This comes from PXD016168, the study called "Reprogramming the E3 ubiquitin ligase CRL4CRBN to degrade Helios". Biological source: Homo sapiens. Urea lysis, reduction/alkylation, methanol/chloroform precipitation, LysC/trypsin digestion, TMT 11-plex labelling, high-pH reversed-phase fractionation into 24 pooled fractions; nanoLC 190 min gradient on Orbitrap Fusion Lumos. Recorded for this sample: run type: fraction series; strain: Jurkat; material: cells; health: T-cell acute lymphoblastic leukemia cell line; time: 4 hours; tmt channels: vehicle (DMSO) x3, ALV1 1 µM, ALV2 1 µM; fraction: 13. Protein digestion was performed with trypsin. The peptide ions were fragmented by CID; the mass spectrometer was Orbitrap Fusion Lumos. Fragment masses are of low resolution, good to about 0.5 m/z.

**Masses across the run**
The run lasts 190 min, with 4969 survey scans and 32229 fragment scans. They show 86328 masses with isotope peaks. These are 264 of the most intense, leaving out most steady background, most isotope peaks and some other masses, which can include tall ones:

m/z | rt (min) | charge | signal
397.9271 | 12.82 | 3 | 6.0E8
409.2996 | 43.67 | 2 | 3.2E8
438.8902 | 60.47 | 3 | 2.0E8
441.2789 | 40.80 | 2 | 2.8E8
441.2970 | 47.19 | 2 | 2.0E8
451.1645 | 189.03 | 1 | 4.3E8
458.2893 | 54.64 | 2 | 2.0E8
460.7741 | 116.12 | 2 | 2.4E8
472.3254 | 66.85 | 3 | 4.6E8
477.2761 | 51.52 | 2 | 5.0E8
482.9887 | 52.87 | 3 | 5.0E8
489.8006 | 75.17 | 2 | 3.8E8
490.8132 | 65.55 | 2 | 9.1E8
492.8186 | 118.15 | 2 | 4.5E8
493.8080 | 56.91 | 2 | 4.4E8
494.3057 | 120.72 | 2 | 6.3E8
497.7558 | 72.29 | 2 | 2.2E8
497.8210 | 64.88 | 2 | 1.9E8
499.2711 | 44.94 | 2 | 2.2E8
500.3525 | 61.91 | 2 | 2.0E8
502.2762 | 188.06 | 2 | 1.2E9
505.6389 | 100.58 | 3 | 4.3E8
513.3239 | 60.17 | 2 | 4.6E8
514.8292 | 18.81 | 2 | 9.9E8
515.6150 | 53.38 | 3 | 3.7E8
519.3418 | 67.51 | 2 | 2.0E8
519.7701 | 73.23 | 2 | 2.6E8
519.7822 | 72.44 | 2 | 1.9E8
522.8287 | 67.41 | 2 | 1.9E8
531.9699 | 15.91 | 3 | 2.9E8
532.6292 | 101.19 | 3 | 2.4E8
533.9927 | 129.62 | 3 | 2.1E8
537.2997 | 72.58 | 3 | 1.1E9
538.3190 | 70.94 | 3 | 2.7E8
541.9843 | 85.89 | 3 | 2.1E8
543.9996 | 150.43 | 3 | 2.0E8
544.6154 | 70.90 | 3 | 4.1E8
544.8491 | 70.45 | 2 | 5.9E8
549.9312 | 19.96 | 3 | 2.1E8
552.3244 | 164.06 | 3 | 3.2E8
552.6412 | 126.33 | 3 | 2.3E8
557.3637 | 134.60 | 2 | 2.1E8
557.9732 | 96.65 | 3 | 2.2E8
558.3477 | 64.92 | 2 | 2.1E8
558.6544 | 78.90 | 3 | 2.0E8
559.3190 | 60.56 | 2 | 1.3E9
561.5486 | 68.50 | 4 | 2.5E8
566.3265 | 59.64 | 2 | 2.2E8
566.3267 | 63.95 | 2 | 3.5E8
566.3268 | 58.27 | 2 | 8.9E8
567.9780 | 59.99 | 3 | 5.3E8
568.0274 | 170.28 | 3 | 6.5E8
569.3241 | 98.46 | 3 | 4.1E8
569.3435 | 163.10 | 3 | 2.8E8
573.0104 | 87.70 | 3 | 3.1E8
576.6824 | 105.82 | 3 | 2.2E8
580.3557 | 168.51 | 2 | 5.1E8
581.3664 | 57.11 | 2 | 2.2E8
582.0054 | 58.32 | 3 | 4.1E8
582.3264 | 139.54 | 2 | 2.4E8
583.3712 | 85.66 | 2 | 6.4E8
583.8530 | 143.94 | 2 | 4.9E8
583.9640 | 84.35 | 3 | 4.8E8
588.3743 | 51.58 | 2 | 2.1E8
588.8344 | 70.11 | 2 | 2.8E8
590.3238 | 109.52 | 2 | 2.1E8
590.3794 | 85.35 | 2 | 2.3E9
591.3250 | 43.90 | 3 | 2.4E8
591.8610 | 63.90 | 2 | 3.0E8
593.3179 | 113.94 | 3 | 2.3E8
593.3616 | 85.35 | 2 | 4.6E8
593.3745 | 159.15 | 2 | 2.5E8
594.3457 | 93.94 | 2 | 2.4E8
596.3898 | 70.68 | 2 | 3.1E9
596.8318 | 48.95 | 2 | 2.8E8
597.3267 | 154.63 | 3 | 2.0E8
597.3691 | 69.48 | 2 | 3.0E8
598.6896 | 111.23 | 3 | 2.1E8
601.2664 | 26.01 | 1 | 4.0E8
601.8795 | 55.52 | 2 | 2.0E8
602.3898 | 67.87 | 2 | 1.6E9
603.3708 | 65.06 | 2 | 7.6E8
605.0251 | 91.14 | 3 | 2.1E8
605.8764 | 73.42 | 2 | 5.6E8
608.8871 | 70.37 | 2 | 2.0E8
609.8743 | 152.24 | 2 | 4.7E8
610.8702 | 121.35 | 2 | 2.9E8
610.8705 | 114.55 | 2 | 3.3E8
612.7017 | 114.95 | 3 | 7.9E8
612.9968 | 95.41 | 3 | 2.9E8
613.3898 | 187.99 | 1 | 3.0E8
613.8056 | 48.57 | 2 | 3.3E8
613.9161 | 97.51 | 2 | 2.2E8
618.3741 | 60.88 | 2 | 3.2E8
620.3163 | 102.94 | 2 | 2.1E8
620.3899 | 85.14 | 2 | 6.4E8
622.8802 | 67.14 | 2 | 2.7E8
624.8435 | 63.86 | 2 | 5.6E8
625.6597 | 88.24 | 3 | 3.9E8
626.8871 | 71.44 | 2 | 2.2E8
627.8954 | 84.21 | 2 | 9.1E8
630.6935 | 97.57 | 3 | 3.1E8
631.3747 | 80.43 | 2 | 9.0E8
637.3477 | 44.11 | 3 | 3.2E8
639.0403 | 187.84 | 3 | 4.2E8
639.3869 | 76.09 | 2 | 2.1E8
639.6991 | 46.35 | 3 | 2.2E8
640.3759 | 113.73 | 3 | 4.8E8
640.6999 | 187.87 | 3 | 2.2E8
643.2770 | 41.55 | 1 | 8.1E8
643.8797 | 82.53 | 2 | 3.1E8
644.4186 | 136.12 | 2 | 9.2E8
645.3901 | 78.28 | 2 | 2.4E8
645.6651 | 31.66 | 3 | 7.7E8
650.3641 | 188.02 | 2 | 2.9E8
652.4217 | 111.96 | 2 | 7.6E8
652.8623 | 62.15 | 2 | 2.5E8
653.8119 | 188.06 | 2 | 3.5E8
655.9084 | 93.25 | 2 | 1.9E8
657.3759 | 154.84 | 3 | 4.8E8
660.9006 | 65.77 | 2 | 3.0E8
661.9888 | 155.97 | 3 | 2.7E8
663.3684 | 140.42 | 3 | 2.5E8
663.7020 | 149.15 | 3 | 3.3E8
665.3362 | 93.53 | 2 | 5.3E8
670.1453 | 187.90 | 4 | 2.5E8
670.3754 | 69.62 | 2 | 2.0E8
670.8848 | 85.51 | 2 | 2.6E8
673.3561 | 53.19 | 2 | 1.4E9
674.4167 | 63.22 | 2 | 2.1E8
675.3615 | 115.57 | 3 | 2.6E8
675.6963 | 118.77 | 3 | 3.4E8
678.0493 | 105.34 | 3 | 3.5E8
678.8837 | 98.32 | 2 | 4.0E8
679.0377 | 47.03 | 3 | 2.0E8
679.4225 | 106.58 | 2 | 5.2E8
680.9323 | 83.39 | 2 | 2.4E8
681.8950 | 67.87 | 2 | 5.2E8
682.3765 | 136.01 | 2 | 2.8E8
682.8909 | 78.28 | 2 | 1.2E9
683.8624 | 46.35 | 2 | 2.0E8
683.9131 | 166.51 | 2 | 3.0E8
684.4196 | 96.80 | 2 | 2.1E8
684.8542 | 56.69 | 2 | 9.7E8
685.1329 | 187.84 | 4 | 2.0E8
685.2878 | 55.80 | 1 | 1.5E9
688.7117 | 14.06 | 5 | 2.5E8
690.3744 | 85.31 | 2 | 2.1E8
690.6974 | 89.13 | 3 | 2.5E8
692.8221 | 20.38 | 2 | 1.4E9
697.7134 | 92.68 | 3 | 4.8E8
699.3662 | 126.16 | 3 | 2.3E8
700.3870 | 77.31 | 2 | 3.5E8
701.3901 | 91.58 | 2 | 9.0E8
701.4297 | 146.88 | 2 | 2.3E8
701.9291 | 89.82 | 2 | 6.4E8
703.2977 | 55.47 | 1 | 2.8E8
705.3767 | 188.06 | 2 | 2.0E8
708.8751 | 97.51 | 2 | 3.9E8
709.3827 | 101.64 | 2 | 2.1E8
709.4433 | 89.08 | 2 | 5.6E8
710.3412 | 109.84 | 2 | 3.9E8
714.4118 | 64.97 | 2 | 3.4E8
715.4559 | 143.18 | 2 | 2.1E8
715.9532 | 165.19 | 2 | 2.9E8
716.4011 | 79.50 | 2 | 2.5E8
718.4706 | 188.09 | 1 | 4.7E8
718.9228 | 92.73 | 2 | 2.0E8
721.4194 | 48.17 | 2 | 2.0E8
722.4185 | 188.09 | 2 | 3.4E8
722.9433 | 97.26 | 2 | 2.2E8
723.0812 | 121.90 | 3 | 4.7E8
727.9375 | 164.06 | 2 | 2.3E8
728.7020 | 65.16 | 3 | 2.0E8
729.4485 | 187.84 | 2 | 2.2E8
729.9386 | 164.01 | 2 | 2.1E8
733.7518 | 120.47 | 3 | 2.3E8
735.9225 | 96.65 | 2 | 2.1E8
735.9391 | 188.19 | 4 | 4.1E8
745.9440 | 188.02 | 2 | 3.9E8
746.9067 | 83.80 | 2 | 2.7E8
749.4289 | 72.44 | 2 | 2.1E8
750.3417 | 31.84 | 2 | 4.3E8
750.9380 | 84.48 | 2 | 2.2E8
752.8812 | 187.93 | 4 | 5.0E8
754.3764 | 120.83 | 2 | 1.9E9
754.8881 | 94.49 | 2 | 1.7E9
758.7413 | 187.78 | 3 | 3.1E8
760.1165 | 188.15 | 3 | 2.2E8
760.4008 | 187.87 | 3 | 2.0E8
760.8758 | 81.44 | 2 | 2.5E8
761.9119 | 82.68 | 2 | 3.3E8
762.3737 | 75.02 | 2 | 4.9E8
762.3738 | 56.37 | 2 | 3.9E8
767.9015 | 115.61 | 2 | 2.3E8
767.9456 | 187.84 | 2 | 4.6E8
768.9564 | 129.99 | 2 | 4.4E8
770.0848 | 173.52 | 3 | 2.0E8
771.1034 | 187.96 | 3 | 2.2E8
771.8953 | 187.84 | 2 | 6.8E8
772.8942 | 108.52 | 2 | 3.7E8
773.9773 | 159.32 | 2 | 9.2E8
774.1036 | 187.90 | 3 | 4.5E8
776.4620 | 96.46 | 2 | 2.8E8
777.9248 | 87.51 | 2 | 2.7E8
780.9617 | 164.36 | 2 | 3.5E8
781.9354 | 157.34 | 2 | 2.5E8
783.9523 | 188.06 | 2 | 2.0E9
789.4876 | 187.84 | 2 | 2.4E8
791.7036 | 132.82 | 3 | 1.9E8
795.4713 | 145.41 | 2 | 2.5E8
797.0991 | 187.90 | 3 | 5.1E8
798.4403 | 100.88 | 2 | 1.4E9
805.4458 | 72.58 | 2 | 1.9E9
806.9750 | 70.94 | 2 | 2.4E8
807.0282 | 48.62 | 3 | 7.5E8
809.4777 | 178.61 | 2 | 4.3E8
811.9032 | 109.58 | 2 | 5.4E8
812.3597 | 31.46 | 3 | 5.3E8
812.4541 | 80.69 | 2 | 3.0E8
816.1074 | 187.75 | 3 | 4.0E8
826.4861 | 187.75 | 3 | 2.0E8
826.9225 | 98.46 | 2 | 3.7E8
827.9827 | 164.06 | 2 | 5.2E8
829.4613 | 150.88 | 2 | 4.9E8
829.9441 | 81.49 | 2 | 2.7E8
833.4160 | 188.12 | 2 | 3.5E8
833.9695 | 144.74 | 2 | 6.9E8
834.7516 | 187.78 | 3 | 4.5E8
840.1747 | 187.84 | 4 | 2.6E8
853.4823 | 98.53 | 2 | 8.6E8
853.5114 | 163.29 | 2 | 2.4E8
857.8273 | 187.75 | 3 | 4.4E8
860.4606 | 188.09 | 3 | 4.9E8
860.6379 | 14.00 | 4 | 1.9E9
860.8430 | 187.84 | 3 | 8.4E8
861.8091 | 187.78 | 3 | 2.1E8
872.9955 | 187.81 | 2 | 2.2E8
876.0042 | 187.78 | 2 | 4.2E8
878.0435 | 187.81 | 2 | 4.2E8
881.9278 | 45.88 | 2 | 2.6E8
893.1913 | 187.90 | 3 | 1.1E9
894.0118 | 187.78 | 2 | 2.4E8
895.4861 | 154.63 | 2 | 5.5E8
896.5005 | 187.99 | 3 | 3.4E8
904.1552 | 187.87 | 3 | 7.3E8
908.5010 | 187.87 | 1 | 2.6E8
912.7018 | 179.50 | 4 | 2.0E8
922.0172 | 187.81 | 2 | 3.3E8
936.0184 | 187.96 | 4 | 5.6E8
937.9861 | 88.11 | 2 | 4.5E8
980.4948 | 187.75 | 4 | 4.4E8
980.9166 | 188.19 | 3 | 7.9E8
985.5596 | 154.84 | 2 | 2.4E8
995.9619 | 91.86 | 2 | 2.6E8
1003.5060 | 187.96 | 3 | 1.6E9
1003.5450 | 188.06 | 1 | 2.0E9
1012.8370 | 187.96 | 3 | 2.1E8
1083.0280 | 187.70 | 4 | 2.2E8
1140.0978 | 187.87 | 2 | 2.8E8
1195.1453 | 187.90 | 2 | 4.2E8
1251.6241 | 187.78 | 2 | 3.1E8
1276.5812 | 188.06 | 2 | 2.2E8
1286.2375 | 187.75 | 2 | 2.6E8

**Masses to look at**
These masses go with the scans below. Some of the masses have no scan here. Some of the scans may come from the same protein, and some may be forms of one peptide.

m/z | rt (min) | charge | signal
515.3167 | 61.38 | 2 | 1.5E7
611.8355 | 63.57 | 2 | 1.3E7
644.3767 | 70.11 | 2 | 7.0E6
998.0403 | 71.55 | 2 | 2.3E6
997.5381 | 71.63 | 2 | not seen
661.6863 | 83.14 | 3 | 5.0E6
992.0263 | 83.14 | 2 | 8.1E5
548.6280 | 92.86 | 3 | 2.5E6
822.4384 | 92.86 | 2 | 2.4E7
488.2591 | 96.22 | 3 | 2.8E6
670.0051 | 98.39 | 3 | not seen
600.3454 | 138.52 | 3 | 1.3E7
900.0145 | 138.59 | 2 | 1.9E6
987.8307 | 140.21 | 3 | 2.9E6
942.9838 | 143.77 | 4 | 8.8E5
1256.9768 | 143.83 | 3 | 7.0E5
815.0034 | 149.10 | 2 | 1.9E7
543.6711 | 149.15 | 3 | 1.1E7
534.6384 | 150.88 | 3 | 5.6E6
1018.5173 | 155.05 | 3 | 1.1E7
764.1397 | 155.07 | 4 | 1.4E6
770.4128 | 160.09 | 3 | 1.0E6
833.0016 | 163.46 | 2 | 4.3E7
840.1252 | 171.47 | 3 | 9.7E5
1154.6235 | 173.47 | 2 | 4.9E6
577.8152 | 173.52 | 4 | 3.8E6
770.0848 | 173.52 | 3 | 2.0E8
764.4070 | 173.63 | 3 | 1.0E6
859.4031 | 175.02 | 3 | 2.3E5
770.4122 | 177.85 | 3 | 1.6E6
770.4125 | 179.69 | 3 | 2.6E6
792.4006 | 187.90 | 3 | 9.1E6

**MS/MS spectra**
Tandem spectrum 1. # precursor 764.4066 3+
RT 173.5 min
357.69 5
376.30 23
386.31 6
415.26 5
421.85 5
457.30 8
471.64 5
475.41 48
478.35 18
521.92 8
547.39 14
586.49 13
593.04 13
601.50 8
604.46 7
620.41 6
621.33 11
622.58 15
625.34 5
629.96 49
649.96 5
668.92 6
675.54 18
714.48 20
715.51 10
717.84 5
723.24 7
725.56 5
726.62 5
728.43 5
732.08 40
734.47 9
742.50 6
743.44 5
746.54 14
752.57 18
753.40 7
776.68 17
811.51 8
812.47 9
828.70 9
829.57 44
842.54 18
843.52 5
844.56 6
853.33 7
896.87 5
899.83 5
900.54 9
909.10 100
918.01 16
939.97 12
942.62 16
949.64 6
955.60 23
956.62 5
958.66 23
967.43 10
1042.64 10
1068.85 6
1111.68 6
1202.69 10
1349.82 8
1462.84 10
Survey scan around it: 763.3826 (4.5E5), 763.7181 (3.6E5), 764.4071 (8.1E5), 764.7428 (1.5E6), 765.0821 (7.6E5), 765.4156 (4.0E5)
Assigned peaks: 376.30 [y1]; 475.41 [y2]; 604.46 [y3]; 829.57 [y5]; 415.26 [y5++]; 942.62 [y6]; 625.34 [y8++]; 668.92 [y9++]; 725.56 [y10++]; 967.43 [y14++]; 601.50 [b3]; 714.48 [b4]; 842.54 [b5]; 955.60 [b6]; 478.35 [b6++]; 1042.64 [b7]; 521.92 [b7++]; 1202.69 [b8]; 1349.82 [b9]; 675.54 [b9++]; 1462.84 [b10]; 732.08 [b10++]; 844.56 [b12++]; 909.10 [b13++]; 958.66 [b14++]; 586.49 [y3-H2O]; 811.51 [y5-H2O]; 812.47 [y5-NH3]; 593.04 [b8-H2O++]; 949.64 [b14-H2O++]; 843.52 [b5 isotope]; 956.62 [b6 isotope]
First choice: (tmt)-ENQLQLSC(cam)FIN(-nh3)QEVK(tmt)
ID confidence: weak
Could also be: (tmt)-ENQLQLSC(cam)FINQ(-nh3)EVK(tmt) (very weak)

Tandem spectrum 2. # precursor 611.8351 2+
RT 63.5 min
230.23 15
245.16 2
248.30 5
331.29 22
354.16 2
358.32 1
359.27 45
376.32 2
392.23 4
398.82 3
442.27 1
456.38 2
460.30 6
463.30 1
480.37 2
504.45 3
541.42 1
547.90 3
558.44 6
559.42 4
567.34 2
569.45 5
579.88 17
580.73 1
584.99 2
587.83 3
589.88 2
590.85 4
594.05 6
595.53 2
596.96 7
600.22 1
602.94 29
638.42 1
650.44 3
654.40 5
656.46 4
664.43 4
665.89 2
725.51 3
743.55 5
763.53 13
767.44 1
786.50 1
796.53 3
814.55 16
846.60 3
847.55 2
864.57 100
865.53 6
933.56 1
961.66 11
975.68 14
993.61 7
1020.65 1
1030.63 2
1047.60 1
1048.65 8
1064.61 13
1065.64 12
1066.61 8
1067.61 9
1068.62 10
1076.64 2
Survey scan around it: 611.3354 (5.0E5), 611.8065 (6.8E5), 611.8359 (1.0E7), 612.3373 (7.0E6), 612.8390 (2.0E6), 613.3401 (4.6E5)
Assigned peaks: 567.34 [y5]; 654.40 [y6]; 864.57 [y8]; 359.27 [b1]; 456.38 [b2]; 569.45 [b3]; 656.46 [b4]; 743.55 [b5]; 814.55 [b6]; 961.66 [b7]; 1048.65 [b8]; 245.16 [y2-NH3]; 392.23 [y3-NH3]; 846.60 [y8-H2O]; 725.51 [b5-H2O]; 796.53 [b6-H2O]; 331.29 [a1]; 602.94 [parent-H2O++]; 865.53 [y8 isotope]
First choice: (tmt)-EPLSSAFSR
ID confidence: very strong

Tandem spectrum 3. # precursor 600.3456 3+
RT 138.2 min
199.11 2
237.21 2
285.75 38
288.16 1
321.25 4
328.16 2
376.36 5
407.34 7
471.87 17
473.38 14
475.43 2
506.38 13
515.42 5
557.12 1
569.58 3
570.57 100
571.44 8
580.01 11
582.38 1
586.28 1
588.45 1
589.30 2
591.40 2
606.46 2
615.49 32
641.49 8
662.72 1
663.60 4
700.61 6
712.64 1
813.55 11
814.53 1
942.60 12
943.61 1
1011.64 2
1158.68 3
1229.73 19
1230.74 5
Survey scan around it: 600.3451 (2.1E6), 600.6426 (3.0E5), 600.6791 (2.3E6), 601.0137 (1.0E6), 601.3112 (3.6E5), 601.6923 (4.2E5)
Assigned peaks: 376.36 [y1]; 473.38 [y2]; 570.57 [y3]; 285.75 [y3++]; 641.49 [y4]; 321.25 [y4++]; 700.61 [b4]; 813.55 [b5]; 407.34 [b5++]; 942.60 [b6]; 471.87 [b6++]; 515.42 [b7++]; 1158.68 [b8]; 580.01 [b8++]; 1229.73 [b9]; 615.49 [b9++]; 1011.64 [b7-H2O]; 506.38 [b7-H2O++]; 606.46 [b9-H2O++]; 571.44 [y3 isotope]; 814.53 [b5 isotope]; 943.61 [b6 isotope]; 1230.74 [b9 isotope]
First choice: (tmt)-VEELIESEAPPK(tmt)
ID confidence: very strong

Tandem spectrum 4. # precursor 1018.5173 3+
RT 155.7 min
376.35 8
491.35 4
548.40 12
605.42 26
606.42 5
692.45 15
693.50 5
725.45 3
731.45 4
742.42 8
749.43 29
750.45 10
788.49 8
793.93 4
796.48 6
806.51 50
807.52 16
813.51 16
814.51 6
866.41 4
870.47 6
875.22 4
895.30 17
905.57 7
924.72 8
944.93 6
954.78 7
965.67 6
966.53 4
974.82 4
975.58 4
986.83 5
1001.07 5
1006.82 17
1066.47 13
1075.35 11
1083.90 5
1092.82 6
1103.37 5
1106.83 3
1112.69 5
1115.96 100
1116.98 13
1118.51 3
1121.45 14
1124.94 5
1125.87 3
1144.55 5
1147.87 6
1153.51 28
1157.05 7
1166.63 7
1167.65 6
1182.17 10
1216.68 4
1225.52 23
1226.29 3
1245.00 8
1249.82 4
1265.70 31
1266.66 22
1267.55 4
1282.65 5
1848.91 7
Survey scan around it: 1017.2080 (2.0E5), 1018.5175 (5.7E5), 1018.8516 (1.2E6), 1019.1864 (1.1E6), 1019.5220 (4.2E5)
Assigned peaks: 376.35 [y1]; 491.35 [y2]; 548.40 [y3]; 605.42 [y4]; 692.45 [y5]; 749.43 [y6]; 806.51 [y7]; 905.57 [y8]; 895.30 [y17++]; 1092.82 [y21++]; 1121.45 [y22++]; 1249.82 [y24++]; 742.42 [b7]; 813.51 [b8]; 870.47 [b9]; 1166.63 [b12]; 1265.70 [b13]; 875.22 [b18++]; 924.72 [b19++]; 1075.35 [b22++]; 1153.51 [b24++]; 1225.52 [b26++]; 731.45 [y6-H2O]; 788.49 [y7-H2O]; 725.45 [b7-NH3]; 796.48 [b8-NH3]; 1115.96 [b23-H2O++]; 606.42 [y4 isotope]; 693.50 [y5 isotope]; 750.45 [y6 isotope]; 807.52 [y7 isotope]; 814.51 [b8 isotope]; 1167.65 [b12 isotope]; 1266.66 [b13 isotope]
First choice: NGVVDAWAGPAQVPEEGAVTVTVGGSGGDK(tmt)
ID confidence: very strong

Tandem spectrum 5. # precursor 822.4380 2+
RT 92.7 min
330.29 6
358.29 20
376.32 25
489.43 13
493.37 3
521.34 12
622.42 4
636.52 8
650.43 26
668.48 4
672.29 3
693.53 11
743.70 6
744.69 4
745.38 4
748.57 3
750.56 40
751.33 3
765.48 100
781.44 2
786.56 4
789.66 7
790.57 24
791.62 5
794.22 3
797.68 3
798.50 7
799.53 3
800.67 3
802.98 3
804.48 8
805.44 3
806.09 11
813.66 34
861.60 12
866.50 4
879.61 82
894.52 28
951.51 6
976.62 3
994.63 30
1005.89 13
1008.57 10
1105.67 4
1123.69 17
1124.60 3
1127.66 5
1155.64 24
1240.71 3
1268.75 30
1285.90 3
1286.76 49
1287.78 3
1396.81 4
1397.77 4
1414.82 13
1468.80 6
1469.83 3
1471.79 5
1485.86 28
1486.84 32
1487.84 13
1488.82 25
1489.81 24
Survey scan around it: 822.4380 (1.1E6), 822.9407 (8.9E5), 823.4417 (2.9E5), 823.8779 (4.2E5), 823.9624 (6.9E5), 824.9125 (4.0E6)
Assigned peaks: 376.32 [y1]; 489.43 [y2]; 636.52 [y3]; 693.53 [y4]; 750.56 [y5]; 879.61 [y6]; 994.63 [y7]; 1123.69 [y8]; 1286.76 [y9]; 358.29 [b1]; 521.34 [b2]; 650.43 [b3]; 765.48 [b4]; 894.52 [b5]; 951.51 [b6]; 1008.57 [b7]; 1155.64 [b8]; 861.60 [y6-H2O]; 976.62 [y7-H2O]; 1105.67 [y8-H2O]; 748.57 [b4-NH3]; 330.29 [a1]; 493.37 [a2]; 622.42 [a3]; 866.50 [a5]; 1127.66 [a8]; 1240.71 [a9]; 1268.75 [b9 or y9-H2O]; 813.66 [parent-H2O++]; 1124.60 [y8 isotope]; 1287.78 [y9 isotope]
First choice: (tmt)-QYEDEGGFLK(tmt)
ID confidence: very strong

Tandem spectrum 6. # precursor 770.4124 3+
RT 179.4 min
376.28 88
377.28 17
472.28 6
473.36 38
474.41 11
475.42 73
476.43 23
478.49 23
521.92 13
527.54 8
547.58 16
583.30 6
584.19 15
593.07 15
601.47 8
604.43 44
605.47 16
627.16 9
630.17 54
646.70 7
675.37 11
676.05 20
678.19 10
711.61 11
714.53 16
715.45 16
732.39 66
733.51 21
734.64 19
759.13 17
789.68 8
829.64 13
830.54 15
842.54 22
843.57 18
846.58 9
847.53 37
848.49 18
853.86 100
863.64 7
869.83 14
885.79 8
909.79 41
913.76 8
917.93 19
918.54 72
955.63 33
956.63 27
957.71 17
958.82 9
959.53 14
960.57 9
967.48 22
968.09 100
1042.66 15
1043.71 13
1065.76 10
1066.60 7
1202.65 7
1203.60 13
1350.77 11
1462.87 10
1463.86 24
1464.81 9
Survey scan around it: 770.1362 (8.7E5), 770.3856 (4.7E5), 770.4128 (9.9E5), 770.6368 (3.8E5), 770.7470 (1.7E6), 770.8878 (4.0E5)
Assigned peaks: 376.28 [y1]; 475.42 [y2]; 604.43 [y3]; 847.53 [y5]; 960.57 [y6]; 678.19 [y9++]; 473.36 [b2]; 601.47 [b3]; 842.54 [b5]; 955.63 [b6]; 478.49 [b6++]; 1042.66 [b7]; 521.92 [b7++]; 1202.65 [b8]; 675.37 [b9++]; 1462.87 [b10]; 853.86 [b12++]; 917.93 [b13++]; 715.45 [y4-NH3]; 830.54 [y5-NH3]; 583.30 [b3-H2O]; 593.07 [b8-H2O++]; 714.53 [b4 or y4-H2O]; 789.68 [b11++ or y11-H2O++]; 377.28 [y1 isotope]; 474.41 [b2 isotope]; 476.43 [y2 isotope]; 605.47 [y3 isotope]; 848.49 [y5 isotope]; 1043.71 [b7 isotope]
First choice: (tmt)-ENQLQLSC(cam)FIN(deam)QEVK(tmt)
ID confidence: strong
Could also be: (tmt)-ENQLQLSC(cam)FINQ(deam)EVK(tmt) (very weak)

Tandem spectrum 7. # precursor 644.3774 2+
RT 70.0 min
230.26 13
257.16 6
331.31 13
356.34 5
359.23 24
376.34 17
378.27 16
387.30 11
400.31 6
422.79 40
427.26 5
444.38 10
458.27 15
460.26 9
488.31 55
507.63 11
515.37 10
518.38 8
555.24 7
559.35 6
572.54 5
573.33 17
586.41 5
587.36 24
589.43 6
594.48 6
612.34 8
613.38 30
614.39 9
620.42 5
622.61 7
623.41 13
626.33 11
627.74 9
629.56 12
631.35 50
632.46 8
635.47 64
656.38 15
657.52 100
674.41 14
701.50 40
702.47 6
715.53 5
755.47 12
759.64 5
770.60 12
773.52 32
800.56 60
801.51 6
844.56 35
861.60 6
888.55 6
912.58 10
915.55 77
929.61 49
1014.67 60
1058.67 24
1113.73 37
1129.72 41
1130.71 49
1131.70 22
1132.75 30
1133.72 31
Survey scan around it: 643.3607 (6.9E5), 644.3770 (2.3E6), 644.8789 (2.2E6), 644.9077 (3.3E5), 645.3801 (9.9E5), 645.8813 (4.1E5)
Assigned peaks: 444.38 [y4]; 515.37 [y5]; 701.50 [y7]; 800.56 [y8]; 929.61 [y9]; 359.23 [b1]; 488.31 [b2]; 587.36 [b3]; 674.41 [b4]; 773.52 [b5]; 844.56 [b6]; 915.55 [b7]; 1014.67 [b8]; 1113.73 [b9]; 257.16 [y2-NH3]; 356.34 [y3-NH3]; 427.26 [y4-NH3]; 912.58 [y9-NH3]; 656.38 [b4-H2O]; 755.47 [b5-H2O]; 331.31 [a1]; 460.26 [a2]; 559.35 [a3]; 635.47 [parent-H2O++]; 702.47 [y7 isotope]; 801.51 [y8 isotope]
First choice: (tmt)-EEVSVAAVVR
ID confidence: very strong

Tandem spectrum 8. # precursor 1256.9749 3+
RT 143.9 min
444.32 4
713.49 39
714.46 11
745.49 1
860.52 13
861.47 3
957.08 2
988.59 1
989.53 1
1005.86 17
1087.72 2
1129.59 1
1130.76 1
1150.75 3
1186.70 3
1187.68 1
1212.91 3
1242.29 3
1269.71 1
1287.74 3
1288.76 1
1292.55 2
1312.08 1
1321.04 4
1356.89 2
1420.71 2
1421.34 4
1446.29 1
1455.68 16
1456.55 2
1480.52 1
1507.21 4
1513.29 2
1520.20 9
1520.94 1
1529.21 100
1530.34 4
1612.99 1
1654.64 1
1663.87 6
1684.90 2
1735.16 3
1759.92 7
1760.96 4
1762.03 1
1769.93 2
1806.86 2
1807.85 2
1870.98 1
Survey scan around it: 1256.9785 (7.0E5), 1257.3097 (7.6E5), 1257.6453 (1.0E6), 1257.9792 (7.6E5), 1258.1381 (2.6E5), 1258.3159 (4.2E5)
Assigned peaks: 444.32 [y4]; 713.49 [y7]; 1129.59 [y11]; 1759.92 [y17]; 1292.55 [y25++]; 1455.68 [y29++]; 1735.16 [y35++]; 745.49 [b6]; 860.52 [b7]; 988.59 [b9]; 1087.72 [b10]; 1186.70 [b11]; 1287.74 [b12]; 1005.86 [b19++]; 1212.91 [b23++]; 1321.04 [b25++]; 1529.21 [b29++]; 1520.20 [b29-H2O++ or b29-NH3++]; 714.46 [y7 isotope]; 861.47 [b7 isotope]; 1130.76 [y11 isotope]; 1187.68 [b11 isotope]; 1288.76 [b12 isotope]; 1760.96 [y17 isotope]
First choice: (tmt)-ATGSAQDGAVVTPSRPLGDTLTVSEAETDPGDVLGR
ID confidence: strong

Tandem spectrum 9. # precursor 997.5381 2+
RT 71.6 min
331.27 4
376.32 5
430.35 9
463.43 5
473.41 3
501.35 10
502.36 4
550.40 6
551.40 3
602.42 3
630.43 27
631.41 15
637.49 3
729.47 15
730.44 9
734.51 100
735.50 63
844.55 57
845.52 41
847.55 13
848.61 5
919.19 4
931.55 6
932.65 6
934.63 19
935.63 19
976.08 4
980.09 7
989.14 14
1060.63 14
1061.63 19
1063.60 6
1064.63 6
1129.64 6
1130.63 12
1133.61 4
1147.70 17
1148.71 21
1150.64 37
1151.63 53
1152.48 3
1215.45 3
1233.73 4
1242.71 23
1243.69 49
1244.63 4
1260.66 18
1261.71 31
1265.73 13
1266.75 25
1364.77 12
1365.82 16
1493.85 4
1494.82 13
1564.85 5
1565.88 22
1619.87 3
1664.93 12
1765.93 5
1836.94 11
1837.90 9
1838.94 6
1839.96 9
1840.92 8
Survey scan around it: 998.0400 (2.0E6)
Assigned peaks: 376.32 [y1]; 463.43 [y2]; 550.40 [y3]; 637.49 [y4]; 734.51 [y5]; 847.55 [y6]; 934.63 [y7]; 1063.60 [y8]; 1150.64 [y9]; 1265.73 [y10]; 1364.77 [y11]; 1493.85 [y12]; 1564.85 [y13]; 331.27 [b1]; 430.35 [b2]; 501.35 [b3]; 630.43 [b4]; 729.47 [b5]; 844.55 [b6]; 931.55 [b7]; 1060.63 [b8]; 1147.70 [b9]; 1260.66 [b10]; 1133.61 [y9-NH3]; 1129.64 [b9-H2O]; 1130.63 [b9-NH3]; 1242.71 [b10-H2O]; 473.41 [a3]; 602.42 [a4]; 502.36 [b3 isotope]; 551.40 [y3 isotope]; 631.41 [b4 isotope]; 730.44 [b5 isotope]; 848.61 [y6 isotope]
First choice: (tmt)-TVAEVDSESLPSSSK(tmt)
ID confidence: very strong

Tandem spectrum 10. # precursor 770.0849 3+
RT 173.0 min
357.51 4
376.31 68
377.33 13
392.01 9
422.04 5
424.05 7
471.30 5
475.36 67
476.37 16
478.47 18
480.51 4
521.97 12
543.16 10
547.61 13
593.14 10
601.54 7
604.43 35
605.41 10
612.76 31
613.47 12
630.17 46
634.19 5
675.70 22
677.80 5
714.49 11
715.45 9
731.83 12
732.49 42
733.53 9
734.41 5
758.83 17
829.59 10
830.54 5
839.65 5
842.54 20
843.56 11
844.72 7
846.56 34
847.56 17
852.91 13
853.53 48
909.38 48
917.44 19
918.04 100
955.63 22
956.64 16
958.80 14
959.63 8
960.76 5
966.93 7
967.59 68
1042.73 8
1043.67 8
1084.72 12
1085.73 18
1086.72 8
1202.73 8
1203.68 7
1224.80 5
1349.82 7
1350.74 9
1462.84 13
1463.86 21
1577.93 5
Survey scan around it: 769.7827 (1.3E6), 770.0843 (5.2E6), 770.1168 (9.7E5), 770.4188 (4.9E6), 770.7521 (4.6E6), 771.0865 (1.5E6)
Relative to scan 6, this peptide measures about 0.98 Da lighter. Recurring here: scan 6's b7++, b8, b9++, b10, b13++, y1, y2 and y3.
Assigned peaks: 376.31 [y1]; 475.36 [y2]; 604.43 [y3]; 732.49 [y4]; 846.56 [y5]; 424.05 [y5++]; 959.63 [y6]; 480.51 [y6++]; 634.19 [y8++]; 601.54 [b3]; 842.54 [b5]; 955.63 [b6]; 478.47 [b6++]; 1042.73 [b7]; 521.97 [b7++]; 1202.73 [b8]; 1349.82 [b9]; 675.70 [b9++]; 1462.84 [b10]; 731.83 [b10++]; 852.91 [b12++]; 917.44 [b13++]; 829.59 [y5-NH3]; 1577.93 [y11-NH3]; 714.49 [b4 or y4-H2O]; 377.33 [y1 isotope]; 476.37 [y2 isotope]; 605.41 [y3 isotope]; 733.53 [y4 isotope]; 830.54 [y5-NH3 isotope]; 843.56 [b5 isotope]; 847.56 [y5 isotope]; 956.64 [b6 isotope]; 960.76 [y6 isotope]; 1203.68 [b8 isotope]
First choice: (tmt)-ENQLQLSC(cam)FINQEVK(tmt)
ID confidence: very strong

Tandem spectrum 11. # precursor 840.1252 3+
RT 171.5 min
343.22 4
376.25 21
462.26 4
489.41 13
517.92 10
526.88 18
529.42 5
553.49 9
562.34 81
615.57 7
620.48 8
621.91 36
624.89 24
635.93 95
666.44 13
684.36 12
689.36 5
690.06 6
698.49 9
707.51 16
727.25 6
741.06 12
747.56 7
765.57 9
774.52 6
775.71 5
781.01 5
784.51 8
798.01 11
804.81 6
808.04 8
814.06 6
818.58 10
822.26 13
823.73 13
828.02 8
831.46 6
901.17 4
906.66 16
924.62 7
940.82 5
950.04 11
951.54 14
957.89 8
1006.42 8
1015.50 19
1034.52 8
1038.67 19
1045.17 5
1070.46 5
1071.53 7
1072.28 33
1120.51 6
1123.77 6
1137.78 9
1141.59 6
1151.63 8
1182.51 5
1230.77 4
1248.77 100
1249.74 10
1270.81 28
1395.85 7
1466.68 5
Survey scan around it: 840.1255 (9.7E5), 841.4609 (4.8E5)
Assigned peaks: 376.25 [y1]; 489.41 [y2]; 620.48 [y3]; 707.51 [y4]; 951.54 [y6]; 1038.67 [y7]; 1151.63 [y8]; 1248.77 [y9]; 624.89 [y9++]; 1395.85 [y10]; 698.49 [y10++]; 1466.68 [y11]; 1045.17 [y17++]; 529.42 [b3]; 666.44 [b4]; 765.57 [b5]; 462.26 [b7++]; 526.88 [b8++]; 1123.77 [b9]; 562.34 [b9++]; 1270.81 [b10]; 635.93 [b10++]; 684.36 [b11++]; 741.06 [b12++]; 784.51 [b13++]; 906.66 [b15++]; 950.04 [b16++]; 1015.50 [b17++]; 1072.28 [b18++]; 818.58 [y5-H2O]; 1230.77 [y9-H2O]; 747.56 [b5-H2O]; 1034.52 [b8-H2O]; 553.49 [b9-H2O++]; 1249.74 [y9 isotope]
First choice: (tmt)-SLVHVGTEAFPISDESMIK(tmt)
ID confidence: very strong

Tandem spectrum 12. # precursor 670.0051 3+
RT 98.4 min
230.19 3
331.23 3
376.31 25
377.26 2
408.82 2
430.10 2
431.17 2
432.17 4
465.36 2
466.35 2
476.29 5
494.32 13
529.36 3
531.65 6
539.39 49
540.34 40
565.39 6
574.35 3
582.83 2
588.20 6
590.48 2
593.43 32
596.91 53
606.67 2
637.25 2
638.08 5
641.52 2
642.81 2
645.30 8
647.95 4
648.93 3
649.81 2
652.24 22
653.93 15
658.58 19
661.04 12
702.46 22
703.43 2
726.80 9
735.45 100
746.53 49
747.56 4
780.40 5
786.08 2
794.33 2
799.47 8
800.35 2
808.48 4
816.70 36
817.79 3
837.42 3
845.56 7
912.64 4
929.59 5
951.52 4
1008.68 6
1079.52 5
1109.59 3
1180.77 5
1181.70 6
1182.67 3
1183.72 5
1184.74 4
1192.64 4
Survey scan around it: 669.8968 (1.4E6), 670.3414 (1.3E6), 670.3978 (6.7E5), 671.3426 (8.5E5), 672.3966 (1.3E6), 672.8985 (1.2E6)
Assigned peaks: 376.31 [y1]; 539.39 [y2]; 702.46 [y3]; 408.82 [y4++]; 929.59 [y5]; 465.36 [y5++]; 529.36 [y6++]; 652.24 [b3]; 780.40 [b4]; 837.42 [b5]; 951.52 [b6]; 476.29 [b6++]; 1079.52 [b7]; 1192.64 [b8]; 596.91 [b8++]; 653.93 [b9++]; 735.45 [b10++]; 799.47 [y4-NH3]; 912.64 [y5-NH3]; 645.30 [b9-H2O++ or b9-NH3++]; 726.80 [b10-H2O++ or b10-NH3++]; 816.70 [b11++ or y4]; 377.26 [y1 isotope]; 703.43 [y3 isotope]; 800.35 [y4-NH3 isotope]
First choice: (tmt)-DFC(cam)QGNQLNYYK(tmt)
ID confidence: very strong

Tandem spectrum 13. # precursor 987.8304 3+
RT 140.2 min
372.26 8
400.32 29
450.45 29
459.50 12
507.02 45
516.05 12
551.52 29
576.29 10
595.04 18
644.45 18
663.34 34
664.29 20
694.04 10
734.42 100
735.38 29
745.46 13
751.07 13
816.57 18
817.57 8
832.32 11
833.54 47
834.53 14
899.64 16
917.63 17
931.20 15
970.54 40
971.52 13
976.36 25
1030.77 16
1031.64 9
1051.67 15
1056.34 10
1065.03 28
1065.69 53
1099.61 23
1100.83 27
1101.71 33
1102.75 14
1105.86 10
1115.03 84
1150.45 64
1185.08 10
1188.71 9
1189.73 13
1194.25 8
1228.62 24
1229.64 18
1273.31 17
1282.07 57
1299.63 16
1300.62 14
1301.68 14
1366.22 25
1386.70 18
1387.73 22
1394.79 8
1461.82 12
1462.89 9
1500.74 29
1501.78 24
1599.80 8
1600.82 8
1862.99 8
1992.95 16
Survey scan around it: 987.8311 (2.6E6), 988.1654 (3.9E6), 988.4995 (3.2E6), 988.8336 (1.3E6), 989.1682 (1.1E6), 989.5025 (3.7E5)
Assigned peaks: 576.29 [y5]; 663.34 [y6]; 734.42 [y7]; 833.54 [y8]; 970.54 [y9]; 1099.61 [y10]; 1228.62 [y11]; 1299.63 [y12]; 1386.70 [y13]; 694.04 [y13++]; 1500.74 [y14]; 751.07 [y14++]; 1599.80 [y15]; 931.20 [y18++]; 1282.07 [y25++]; 400.32 [b2]; 644.45 [b4]; 745.46 [b5]; 816.57 [b6]; 917.63 [b7]; 459.50 [b7++]; 1030.77 [b8]; 516.05 [b8++]; 1101.71 [b9]; 551.52 [b9++]; 1188.71 [b10]; 595.04 [b10++]; 1461.82 [b13]; 832.32 [b15++]; 1862.99 [b17]; 1115.03 [b20++]; 1150.45 [b21++]; 899.64 [b7-H2O]; 1056.34 [b19-H2O++]; 1105.86 [b20-H2O++]; 372.26 [a2]; 735.38 [y7 isotope]; 817.57 [b6 isotope]; 834.53 [y8 isotope]; 971.52 [y9 isotope]; 1031.64 [b8 isotope]; 1102.75 [b9 isotope]; 1229.64 [y11 isotope]; 1300.62 [y12 isotope]; 1462.89 [b13 isotope]; 1501.78 [y14 isotope]; 1600.82 [y15 isotope]
First choice: (tmt)-GIPFTATLASSSVNSAEEHVASTNEGR
ID confidence: very strong

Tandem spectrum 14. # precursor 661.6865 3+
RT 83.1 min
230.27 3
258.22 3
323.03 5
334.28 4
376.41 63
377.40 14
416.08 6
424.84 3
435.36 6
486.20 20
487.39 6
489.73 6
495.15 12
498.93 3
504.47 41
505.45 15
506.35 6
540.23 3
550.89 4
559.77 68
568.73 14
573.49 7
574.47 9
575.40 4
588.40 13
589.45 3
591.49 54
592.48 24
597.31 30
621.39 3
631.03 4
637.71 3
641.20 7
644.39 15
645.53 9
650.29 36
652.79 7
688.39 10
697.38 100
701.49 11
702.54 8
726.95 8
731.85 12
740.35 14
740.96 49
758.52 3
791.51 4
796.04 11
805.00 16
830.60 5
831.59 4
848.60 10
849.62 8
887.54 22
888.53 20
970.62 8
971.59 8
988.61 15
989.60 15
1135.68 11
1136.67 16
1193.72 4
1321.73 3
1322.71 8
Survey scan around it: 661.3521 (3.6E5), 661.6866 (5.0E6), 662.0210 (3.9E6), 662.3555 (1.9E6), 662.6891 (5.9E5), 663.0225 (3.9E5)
Assigned peaks: 376.41 [y1]; 504.47 [y2]; 591.49 [y3]; 791.51 [y5]; 848.60 [y6]; 424.84 [y6++]; 588.40 [b3]; 701.49 [b4]; 758.52 [b5]; 887.54 [b6]; 988.61 [b7]; 495.15 [b7++]; 1135.68 [b8]; 568.73 [b8++]; 1321.73 [b10]; 740.35 [b12++]; 573.49 [y3-H2O]; 574.47 [y3-NH3]; 644.39 [y4-H2O]; 830.60 [y6-H2O]; 970.62 [b7-H2O]; 377.40 [y1 isotope]; 505.45 [y2 isotope]; 575.40 [y3-NH3 isotope]; 589.45 [b3 isotope]; 592.48 [y3 isotope]
First choice: (tmt)-QTELGETFGEASQK(tmt)
ID confidence: very strong

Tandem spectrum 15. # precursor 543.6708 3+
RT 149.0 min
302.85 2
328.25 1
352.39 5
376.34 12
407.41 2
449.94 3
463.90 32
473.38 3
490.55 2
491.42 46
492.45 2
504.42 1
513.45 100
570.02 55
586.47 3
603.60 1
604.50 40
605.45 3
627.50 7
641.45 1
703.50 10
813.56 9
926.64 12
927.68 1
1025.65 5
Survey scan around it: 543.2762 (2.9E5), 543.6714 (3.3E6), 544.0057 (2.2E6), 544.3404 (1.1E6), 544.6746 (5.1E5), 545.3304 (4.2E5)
Assigned peaks: 376.34 [y1]; 491.42 [y2]; 604.50 [y3]; 703.50 [y4]; 352.39 [y4++]; 641.45 [b4]; 813.56 [b6]; 926.64 [b7]; 463.90 [b7++]; 1025.65 [b8]; 513.45 [b8++]; 570.02 [b9++]; 473.38 [y2-H2O]; 586.47 [y3-H2O]; 492.45 [y2 isotope]; 605.45 [y3 isotope]; 927.68 [b7 isotope]
First choice: (tmt)-QLVAGDIVLDK(tmt)
ID confidence: very strong

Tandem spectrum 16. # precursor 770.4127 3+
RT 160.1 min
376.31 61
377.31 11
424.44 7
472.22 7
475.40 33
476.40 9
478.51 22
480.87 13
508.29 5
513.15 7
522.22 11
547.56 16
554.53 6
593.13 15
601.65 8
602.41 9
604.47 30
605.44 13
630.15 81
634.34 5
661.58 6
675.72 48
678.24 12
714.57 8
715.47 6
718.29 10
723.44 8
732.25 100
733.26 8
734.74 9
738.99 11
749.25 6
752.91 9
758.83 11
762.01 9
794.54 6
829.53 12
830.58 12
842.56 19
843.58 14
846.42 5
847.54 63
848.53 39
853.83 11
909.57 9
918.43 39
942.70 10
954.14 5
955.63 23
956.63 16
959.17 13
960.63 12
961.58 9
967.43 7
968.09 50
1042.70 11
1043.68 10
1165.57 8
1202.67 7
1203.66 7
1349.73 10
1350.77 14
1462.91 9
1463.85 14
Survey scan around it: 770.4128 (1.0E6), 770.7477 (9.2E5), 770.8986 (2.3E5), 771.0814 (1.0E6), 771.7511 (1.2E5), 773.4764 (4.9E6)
Same precursor as scan 6, but 19 min earlier. The peaks in common include scan 6's b10, b12++, y1, y2, y3, y5, y6 and y9++.
Assigned peaks: 376.31 [y1]; 475.40 [y2]; 604.47 [y3]; 847.54 [y5]; 424.44 [y5++]; 960.63 [y6]; 480.87 [y6++]; 554.53 [y7++]; 634.34 [y8++]; 678.24 [y9++]; 734.74 [y10++]; 842.56 [b5]; 955.63 [b6]; 478.51 [b6++]; 1042.70 [b7]; 522.22 [b7++]; 1202.67 [b8]; 1349.73 [b9]; 675.72 [b9++]; 1462.91 [b10]; 732.25 [b10++]; 853.83 [b12++]; 918.43 [b13++]; 829.53 [y5-H2O]; 830.58 [y5-NH3]; 942.70 [y6-H2O]; 714.57 [b4 or y4-H2O]; 377.31 [y1 isotope]; 476.40 [y2 isotope]; 605.44 [y3 isotope]; 848.53 [y5 isotope]; 956.63 [b6 isotope]; 961.58 [y6 isotope]
First choice: (tmt)-ENQLQLSC(cam)FIN(deam)QEVK(tmt)
ID confidence: weak
Could also be: (tmt)-ENQLQLSC(cam)FINQ(deam)EVK(tmt) (very weak)

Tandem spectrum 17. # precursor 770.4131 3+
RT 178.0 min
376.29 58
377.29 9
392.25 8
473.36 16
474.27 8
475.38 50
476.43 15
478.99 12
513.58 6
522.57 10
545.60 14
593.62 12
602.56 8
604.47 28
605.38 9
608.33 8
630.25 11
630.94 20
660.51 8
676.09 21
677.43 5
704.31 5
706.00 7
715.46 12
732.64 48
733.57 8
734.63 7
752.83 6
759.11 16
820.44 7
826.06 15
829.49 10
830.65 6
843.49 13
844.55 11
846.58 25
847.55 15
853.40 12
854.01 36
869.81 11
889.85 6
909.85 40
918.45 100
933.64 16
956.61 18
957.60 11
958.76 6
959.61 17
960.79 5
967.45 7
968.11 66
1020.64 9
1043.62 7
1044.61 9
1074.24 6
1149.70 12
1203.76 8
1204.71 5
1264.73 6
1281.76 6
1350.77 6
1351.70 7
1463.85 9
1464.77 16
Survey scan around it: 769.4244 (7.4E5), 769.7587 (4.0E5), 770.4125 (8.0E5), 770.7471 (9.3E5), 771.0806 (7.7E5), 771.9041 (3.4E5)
Assigned peaks: 376.29 [y1]; 475.38 [y2]; 604.47 [y3]; 846.58 [y5]; 959.61 [y6]; 677.43 [y9++]; 473.36 [b2]; 843.49 [b5]; 956.61 [b6]; 478.99 [b6++]; 1043.62 [b7]; 522.57 [b7++]; 1203.76 [b8]; 602.56 [b8++]; 1350.77 [b9]; 676.09 [b9++]; 1463.85 [b10]; 853.40 [b12++]; 918.45 [b13++]; 715.46 [y4-NH3]; 829.49 [y5-NH3]; 513.58 [b7-H2O++]; 593.62 [b8-H2O++]; 732.64 [b10++ or y4]; 377.29 [y1 isotope]; 476.43 [y2 isotope]; 605.38 [y3 isotope]; 830.65 [y5-NH3 isotope]; 847.55 [y5 isotope]; 957.60 [b6 isotope]; 960.79 [y6 isotope]; 1204.71 [b8 isotope]
First choice: (tmt)-ENQLQ(deam)LSC(cam)FINQEVK(tmt)
ID confidence: weak
Could also be: (tmt)-ENQ(deam)LQLSC(cam)FINQEVK(tmt) (very weak); (tmt)-EN(deam)QLQLSC(cam)FINQEVK(tmt) (very weak)

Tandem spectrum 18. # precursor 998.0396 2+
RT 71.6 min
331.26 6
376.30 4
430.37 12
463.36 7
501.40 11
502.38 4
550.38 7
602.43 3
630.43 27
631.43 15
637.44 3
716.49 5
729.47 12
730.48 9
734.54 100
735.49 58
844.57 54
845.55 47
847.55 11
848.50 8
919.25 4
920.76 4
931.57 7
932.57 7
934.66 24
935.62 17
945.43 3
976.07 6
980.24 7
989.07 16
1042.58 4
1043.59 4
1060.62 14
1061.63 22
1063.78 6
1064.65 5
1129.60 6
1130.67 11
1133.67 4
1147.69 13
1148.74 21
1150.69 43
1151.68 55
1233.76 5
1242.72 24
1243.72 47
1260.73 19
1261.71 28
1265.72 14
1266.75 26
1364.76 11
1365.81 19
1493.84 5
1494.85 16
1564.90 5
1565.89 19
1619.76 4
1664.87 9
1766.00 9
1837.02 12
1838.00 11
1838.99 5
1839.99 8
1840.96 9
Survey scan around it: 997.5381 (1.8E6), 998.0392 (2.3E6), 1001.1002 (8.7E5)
Assigned peaks: 376.30 [y1]; 463.36 [y2]; 550.38 [y3]; 637.44 [y4]; 734.54 [y5]; 847.55 [y6]; 934.66 [y7]; 1063.78 [y8]; 1150.69 [y9]; 1265.72 [y10]; 1364.76 [y11]; 1493.84 [y12]; 1564.90 [y13]; 331.26 [b1]; 430.37 [b2]; 501.40 [b3]; 630.43 [b4]; 729.47 [b5]; 844.57 [b6]; 931.57 [b7]; 1060.62 [b8]; 1147.69 [b9]; 1260.73 [b10]; 716.49 [y5-H2O]; 1133.67 [y9-NH3]; 1042.58 [b8-H2O]; 1129.60 [b9-H2O]; 1242.72 [b10-H2O]; 602.43 [a4]; 502.38 [b3 isotope]; 735.49 [y5 isotope]; 848.50 [y6 isotope]; 935.62 [y7 isotope]
First choice: (tmt)-TVAEVDSESLPSSSK(tmt) selected as M+1
ID confidence: very strong

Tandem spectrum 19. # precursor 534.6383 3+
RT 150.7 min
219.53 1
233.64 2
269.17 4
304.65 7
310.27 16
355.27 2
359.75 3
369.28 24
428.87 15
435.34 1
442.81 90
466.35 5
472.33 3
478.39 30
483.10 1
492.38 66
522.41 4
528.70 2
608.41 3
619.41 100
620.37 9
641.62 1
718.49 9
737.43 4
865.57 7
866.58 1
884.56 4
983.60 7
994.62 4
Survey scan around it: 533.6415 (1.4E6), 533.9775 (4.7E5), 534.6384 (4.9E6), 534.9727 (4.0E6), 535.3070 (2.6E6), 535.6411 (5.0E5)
Assigned peaks: 435.34 [y3]; 522.41 [y4]; 619.41 [y5]; 310.27 [y5++]; 718.49 [y6]; 359.75 [y6++]; 865.57 [y7]; 994.62 [y8]; 466.35 [b2]; 233.64 [b2++]; 269.17 [b3++]; 608.41 [b4]; 304.65 [b4++]; 737.43 [b5]; 369.28 [b5++]; 884.56 [b6]; 442.81 [b6++]; 983.60 [b7]; 492.38 [b7++]; 528.70 [parent-H2O+++]; 620.37 [y5 isotope]
First choice: (tmt)-VHAAEFVPSFLR
ID confidence: very strong

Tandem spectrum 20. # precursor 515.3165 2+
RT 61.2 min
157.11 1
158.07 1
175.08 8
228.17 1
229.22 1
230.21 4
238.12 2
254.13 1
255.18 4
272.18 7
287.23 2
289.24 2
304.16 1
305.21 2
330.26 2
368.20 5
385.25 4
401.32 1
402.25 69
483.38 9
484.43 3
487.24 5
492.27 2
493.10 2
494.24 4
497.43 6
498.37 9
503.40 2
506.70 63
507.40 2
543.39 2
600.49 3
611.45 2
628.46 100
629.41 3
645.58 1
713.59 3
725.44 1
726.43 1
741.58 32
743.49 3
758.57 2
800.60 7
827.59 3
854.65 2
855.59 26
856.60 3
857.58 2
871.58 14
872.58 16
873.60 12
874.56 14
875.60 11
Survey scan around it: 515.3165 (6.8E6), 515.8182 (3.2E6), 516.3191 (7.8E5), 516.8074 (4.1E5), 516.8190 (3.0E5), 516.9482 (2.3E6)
Assigned peaks: 175.08 [y1]; 289.24 [y2]; 628.46 [y5]; 743.49 [y6]; 741.58 [b5]; 855.59 [b6]; 272.18 [y2-NH3]; 498.37 [y4-NH3]; 600.49 [a4]; 713.59 [a5]; 827.59 [a6]; 402.25 [y3 or b2]; 506.70 [parent-H2O++]; 629.41 [y5 isotope]; 856.60 [b6 isotope]
First choice: (tmt)-GDLLLNR
ID confidence: strong

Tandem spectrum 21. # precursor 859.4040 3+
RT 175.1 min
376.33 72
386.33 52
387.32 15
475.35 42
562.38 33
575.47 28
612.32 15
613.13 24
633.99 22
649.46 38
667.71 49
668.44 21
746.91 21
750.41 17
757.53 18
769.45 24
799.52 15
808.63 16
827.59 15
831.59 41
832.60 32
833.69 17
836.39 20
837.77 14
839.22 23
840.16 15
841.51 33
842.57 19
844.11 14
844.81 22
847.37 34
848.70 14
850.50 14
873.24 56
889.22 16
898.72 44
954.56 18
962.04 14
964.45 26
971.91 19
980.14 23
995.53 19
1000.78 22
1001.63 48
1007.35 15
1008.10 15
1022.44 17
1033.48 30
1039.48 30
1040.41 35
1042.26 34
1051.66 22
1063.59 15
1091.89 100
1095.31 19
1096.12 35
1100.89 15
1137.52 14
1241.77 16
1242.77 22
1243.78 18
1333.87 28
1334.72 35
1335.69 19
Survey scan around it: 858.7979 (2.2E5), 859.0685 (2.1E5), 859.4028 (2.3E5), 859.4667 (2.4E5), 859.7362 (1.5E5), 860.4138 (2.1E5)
Assigned peaks: -
First choice: unidentified

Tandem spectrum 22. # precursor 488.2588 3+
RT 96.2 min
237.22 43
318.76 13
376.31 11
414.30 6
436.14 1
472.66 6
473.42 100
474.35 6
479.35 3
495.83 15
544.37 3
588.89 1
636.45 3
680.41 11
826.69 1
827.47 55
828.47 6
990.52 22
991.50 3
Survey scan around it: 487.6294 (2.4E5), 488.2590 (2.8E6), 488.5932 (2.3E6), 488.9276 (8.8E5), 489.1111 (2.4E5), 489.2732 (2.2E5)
Assigned peaks: 376.31 [y1]; 473.42 [y2]; 237.22 [y2++]; 990.52 [b7]; 495.83 [b7++]; 474.35 [y2 isotope]; 991.50 [b7 isotope]
First choice: (tmt)-M(ox)GEPSQDPK(tmt)
ID confidence: weak

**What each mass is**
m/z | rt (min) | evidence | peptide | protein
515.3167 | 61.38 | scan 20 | (tmt)-GDLLLNR | PSMD6
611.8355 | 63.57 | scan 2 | (tmt)-EPLSSAFSR | GSPT2
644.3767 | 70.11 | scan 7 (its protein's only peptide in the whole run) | (tmt)-EEVSVAAVVR | CDAN1 (rests on one peptide)
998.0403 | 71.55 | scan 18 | (tmt)-TVAEVDSESLPSSSK(tmt) selected as M+1 | ERCC5
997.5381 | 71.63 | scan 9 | (tmt)-TVAEVDSESLPSSSK(tmt) | ERCC5
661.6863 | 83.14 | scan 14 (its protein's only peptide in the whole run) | (tmt)-QTELGETFGEASQK(tmt) | MED13L (rests on one peptide)
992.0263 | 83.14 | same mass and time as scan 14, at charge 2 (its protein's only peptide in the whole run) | (tmt)-QTELGETFGEASQK(tmt) | MED13L (rests on one peptide)
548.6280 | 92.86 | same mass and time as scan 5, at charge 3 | (tmt)-QYEDEGGFLK(tmt) | ERCC5
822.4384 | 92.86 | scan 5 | (tmt)-QYEDEGGFLK(tmt) | ERCC5
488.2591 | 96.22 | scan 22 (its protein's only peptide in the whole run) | (tmt)-M(ox)GEPSQDPK(tmt) (uncertain) | TACC2, if the peptide is right (rests on one peptide)
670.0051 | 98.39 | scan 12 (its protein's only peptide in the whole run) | (tmt)-DFC(cam)QGNQLNYYK(tmt) | DICER1 (rests on one peptide)
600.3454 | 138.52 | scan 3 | (tmt)-VEELIESEAPPK(tmt) | ARK2N (or a close relative)
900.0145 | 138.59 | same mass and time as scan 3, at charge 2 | (tmt)-VEELIESEAPPK(tmt) | ARK2N (or a close relative)
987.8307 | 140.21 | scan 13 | (tmt)-GIPFTATLASSSVNSAEEHVASTNEGR | ERCC5
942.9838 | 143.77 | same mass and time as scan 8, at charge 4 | (tmt)-ATGSAQDGAVVTPSRPLGDTLTVSEAETDPGDVLGR | ARHGEF12
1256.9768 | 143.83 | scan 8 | (tmt)-ATGSAQDGAVVTPSRPLGDTLTVSEAETDPGDVLGR | ARHGEF12
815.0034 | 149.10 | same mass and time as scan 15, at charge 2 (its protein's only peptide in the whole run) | (tmt)-QLVAGDIVLDK(tmt) | AIRIM (rests on one peptide)
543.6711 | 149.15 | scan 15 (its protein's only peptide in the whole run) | (tmt)-QLVAGDIVLDK(tmt) | AIRIM (rests on one peptide)
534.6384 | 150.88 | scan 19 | (tmt)-VHAAEFVPSFLR | GSPT2 (or a close relative)
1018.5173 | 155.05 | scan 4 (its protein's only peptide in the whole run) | NGVVDAWAGPAQVPEEGAVTVTVGGSGGDK(tmt) | SPN (rests on one peptide)
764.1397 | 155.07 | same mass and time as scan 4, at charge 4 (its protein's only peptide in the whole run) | NGVVDAWAGPAQVPEEGAVTVTVGGSGGDK(tmt) | SPN (rests on one peptide)
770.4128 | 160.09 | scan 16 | (tmt)-ENQLQLSC(cam)FIN(deam)QEVK(tmt) (site uncertain) | USP14
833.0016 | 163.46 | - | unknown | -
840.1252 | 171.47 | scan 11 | (tmt)-SLVHVGTEAFPISDESMIK(tmt) | ERCC5
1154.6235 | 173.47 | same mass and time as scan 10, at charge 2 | (tmt)-ENQLQLSC(cam)FINQEVK(tmt) | USP14
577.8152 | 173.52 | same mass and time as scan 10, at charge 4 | (tmt)-ENQLQLSC(cam)FINQEVK(tmt) | USP14
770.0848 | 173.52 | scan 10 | (tmt)-ENQLQLSC(cam)FINQEVK(tmt) | USP14
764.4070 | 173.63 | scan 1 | (tmt)-ENQLQLSC(cam)FIN(-nh3)QEVK(tmt) (only a guess) | USP14, if the peptide is right
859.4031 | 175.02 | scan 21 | unknown | -
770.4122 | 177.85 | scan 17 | (tmt)-ENQLQ(deam)LSC(cam)FINQEVK(tmt) (site uncertain) | USP14
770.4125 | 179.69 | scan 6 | (tmt)-ENQLQLSC(cam)FIN(deam)QEVK(tmt) (site uncertain) | USP14
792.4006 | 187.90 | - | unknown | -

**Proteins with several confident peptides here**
- Scans 2 and 19: 2 peptides of Eukaryotic peptide chain release factor GTP-binding subunit ERF3B (GSPT2, Q8IYD1). These scans cover residues 42-50 and 63-74 of its 628 residues. 1 of the peptides could also come from a close relative.
- Scans 5, 9, 11, 13 and 18: 4 peptides of DNA excision repair protein ERCC-5 (ERCC5, P28715). These scans cover residues 265-274, 299-313, 439-465 and 477-495 of its 1186 residues.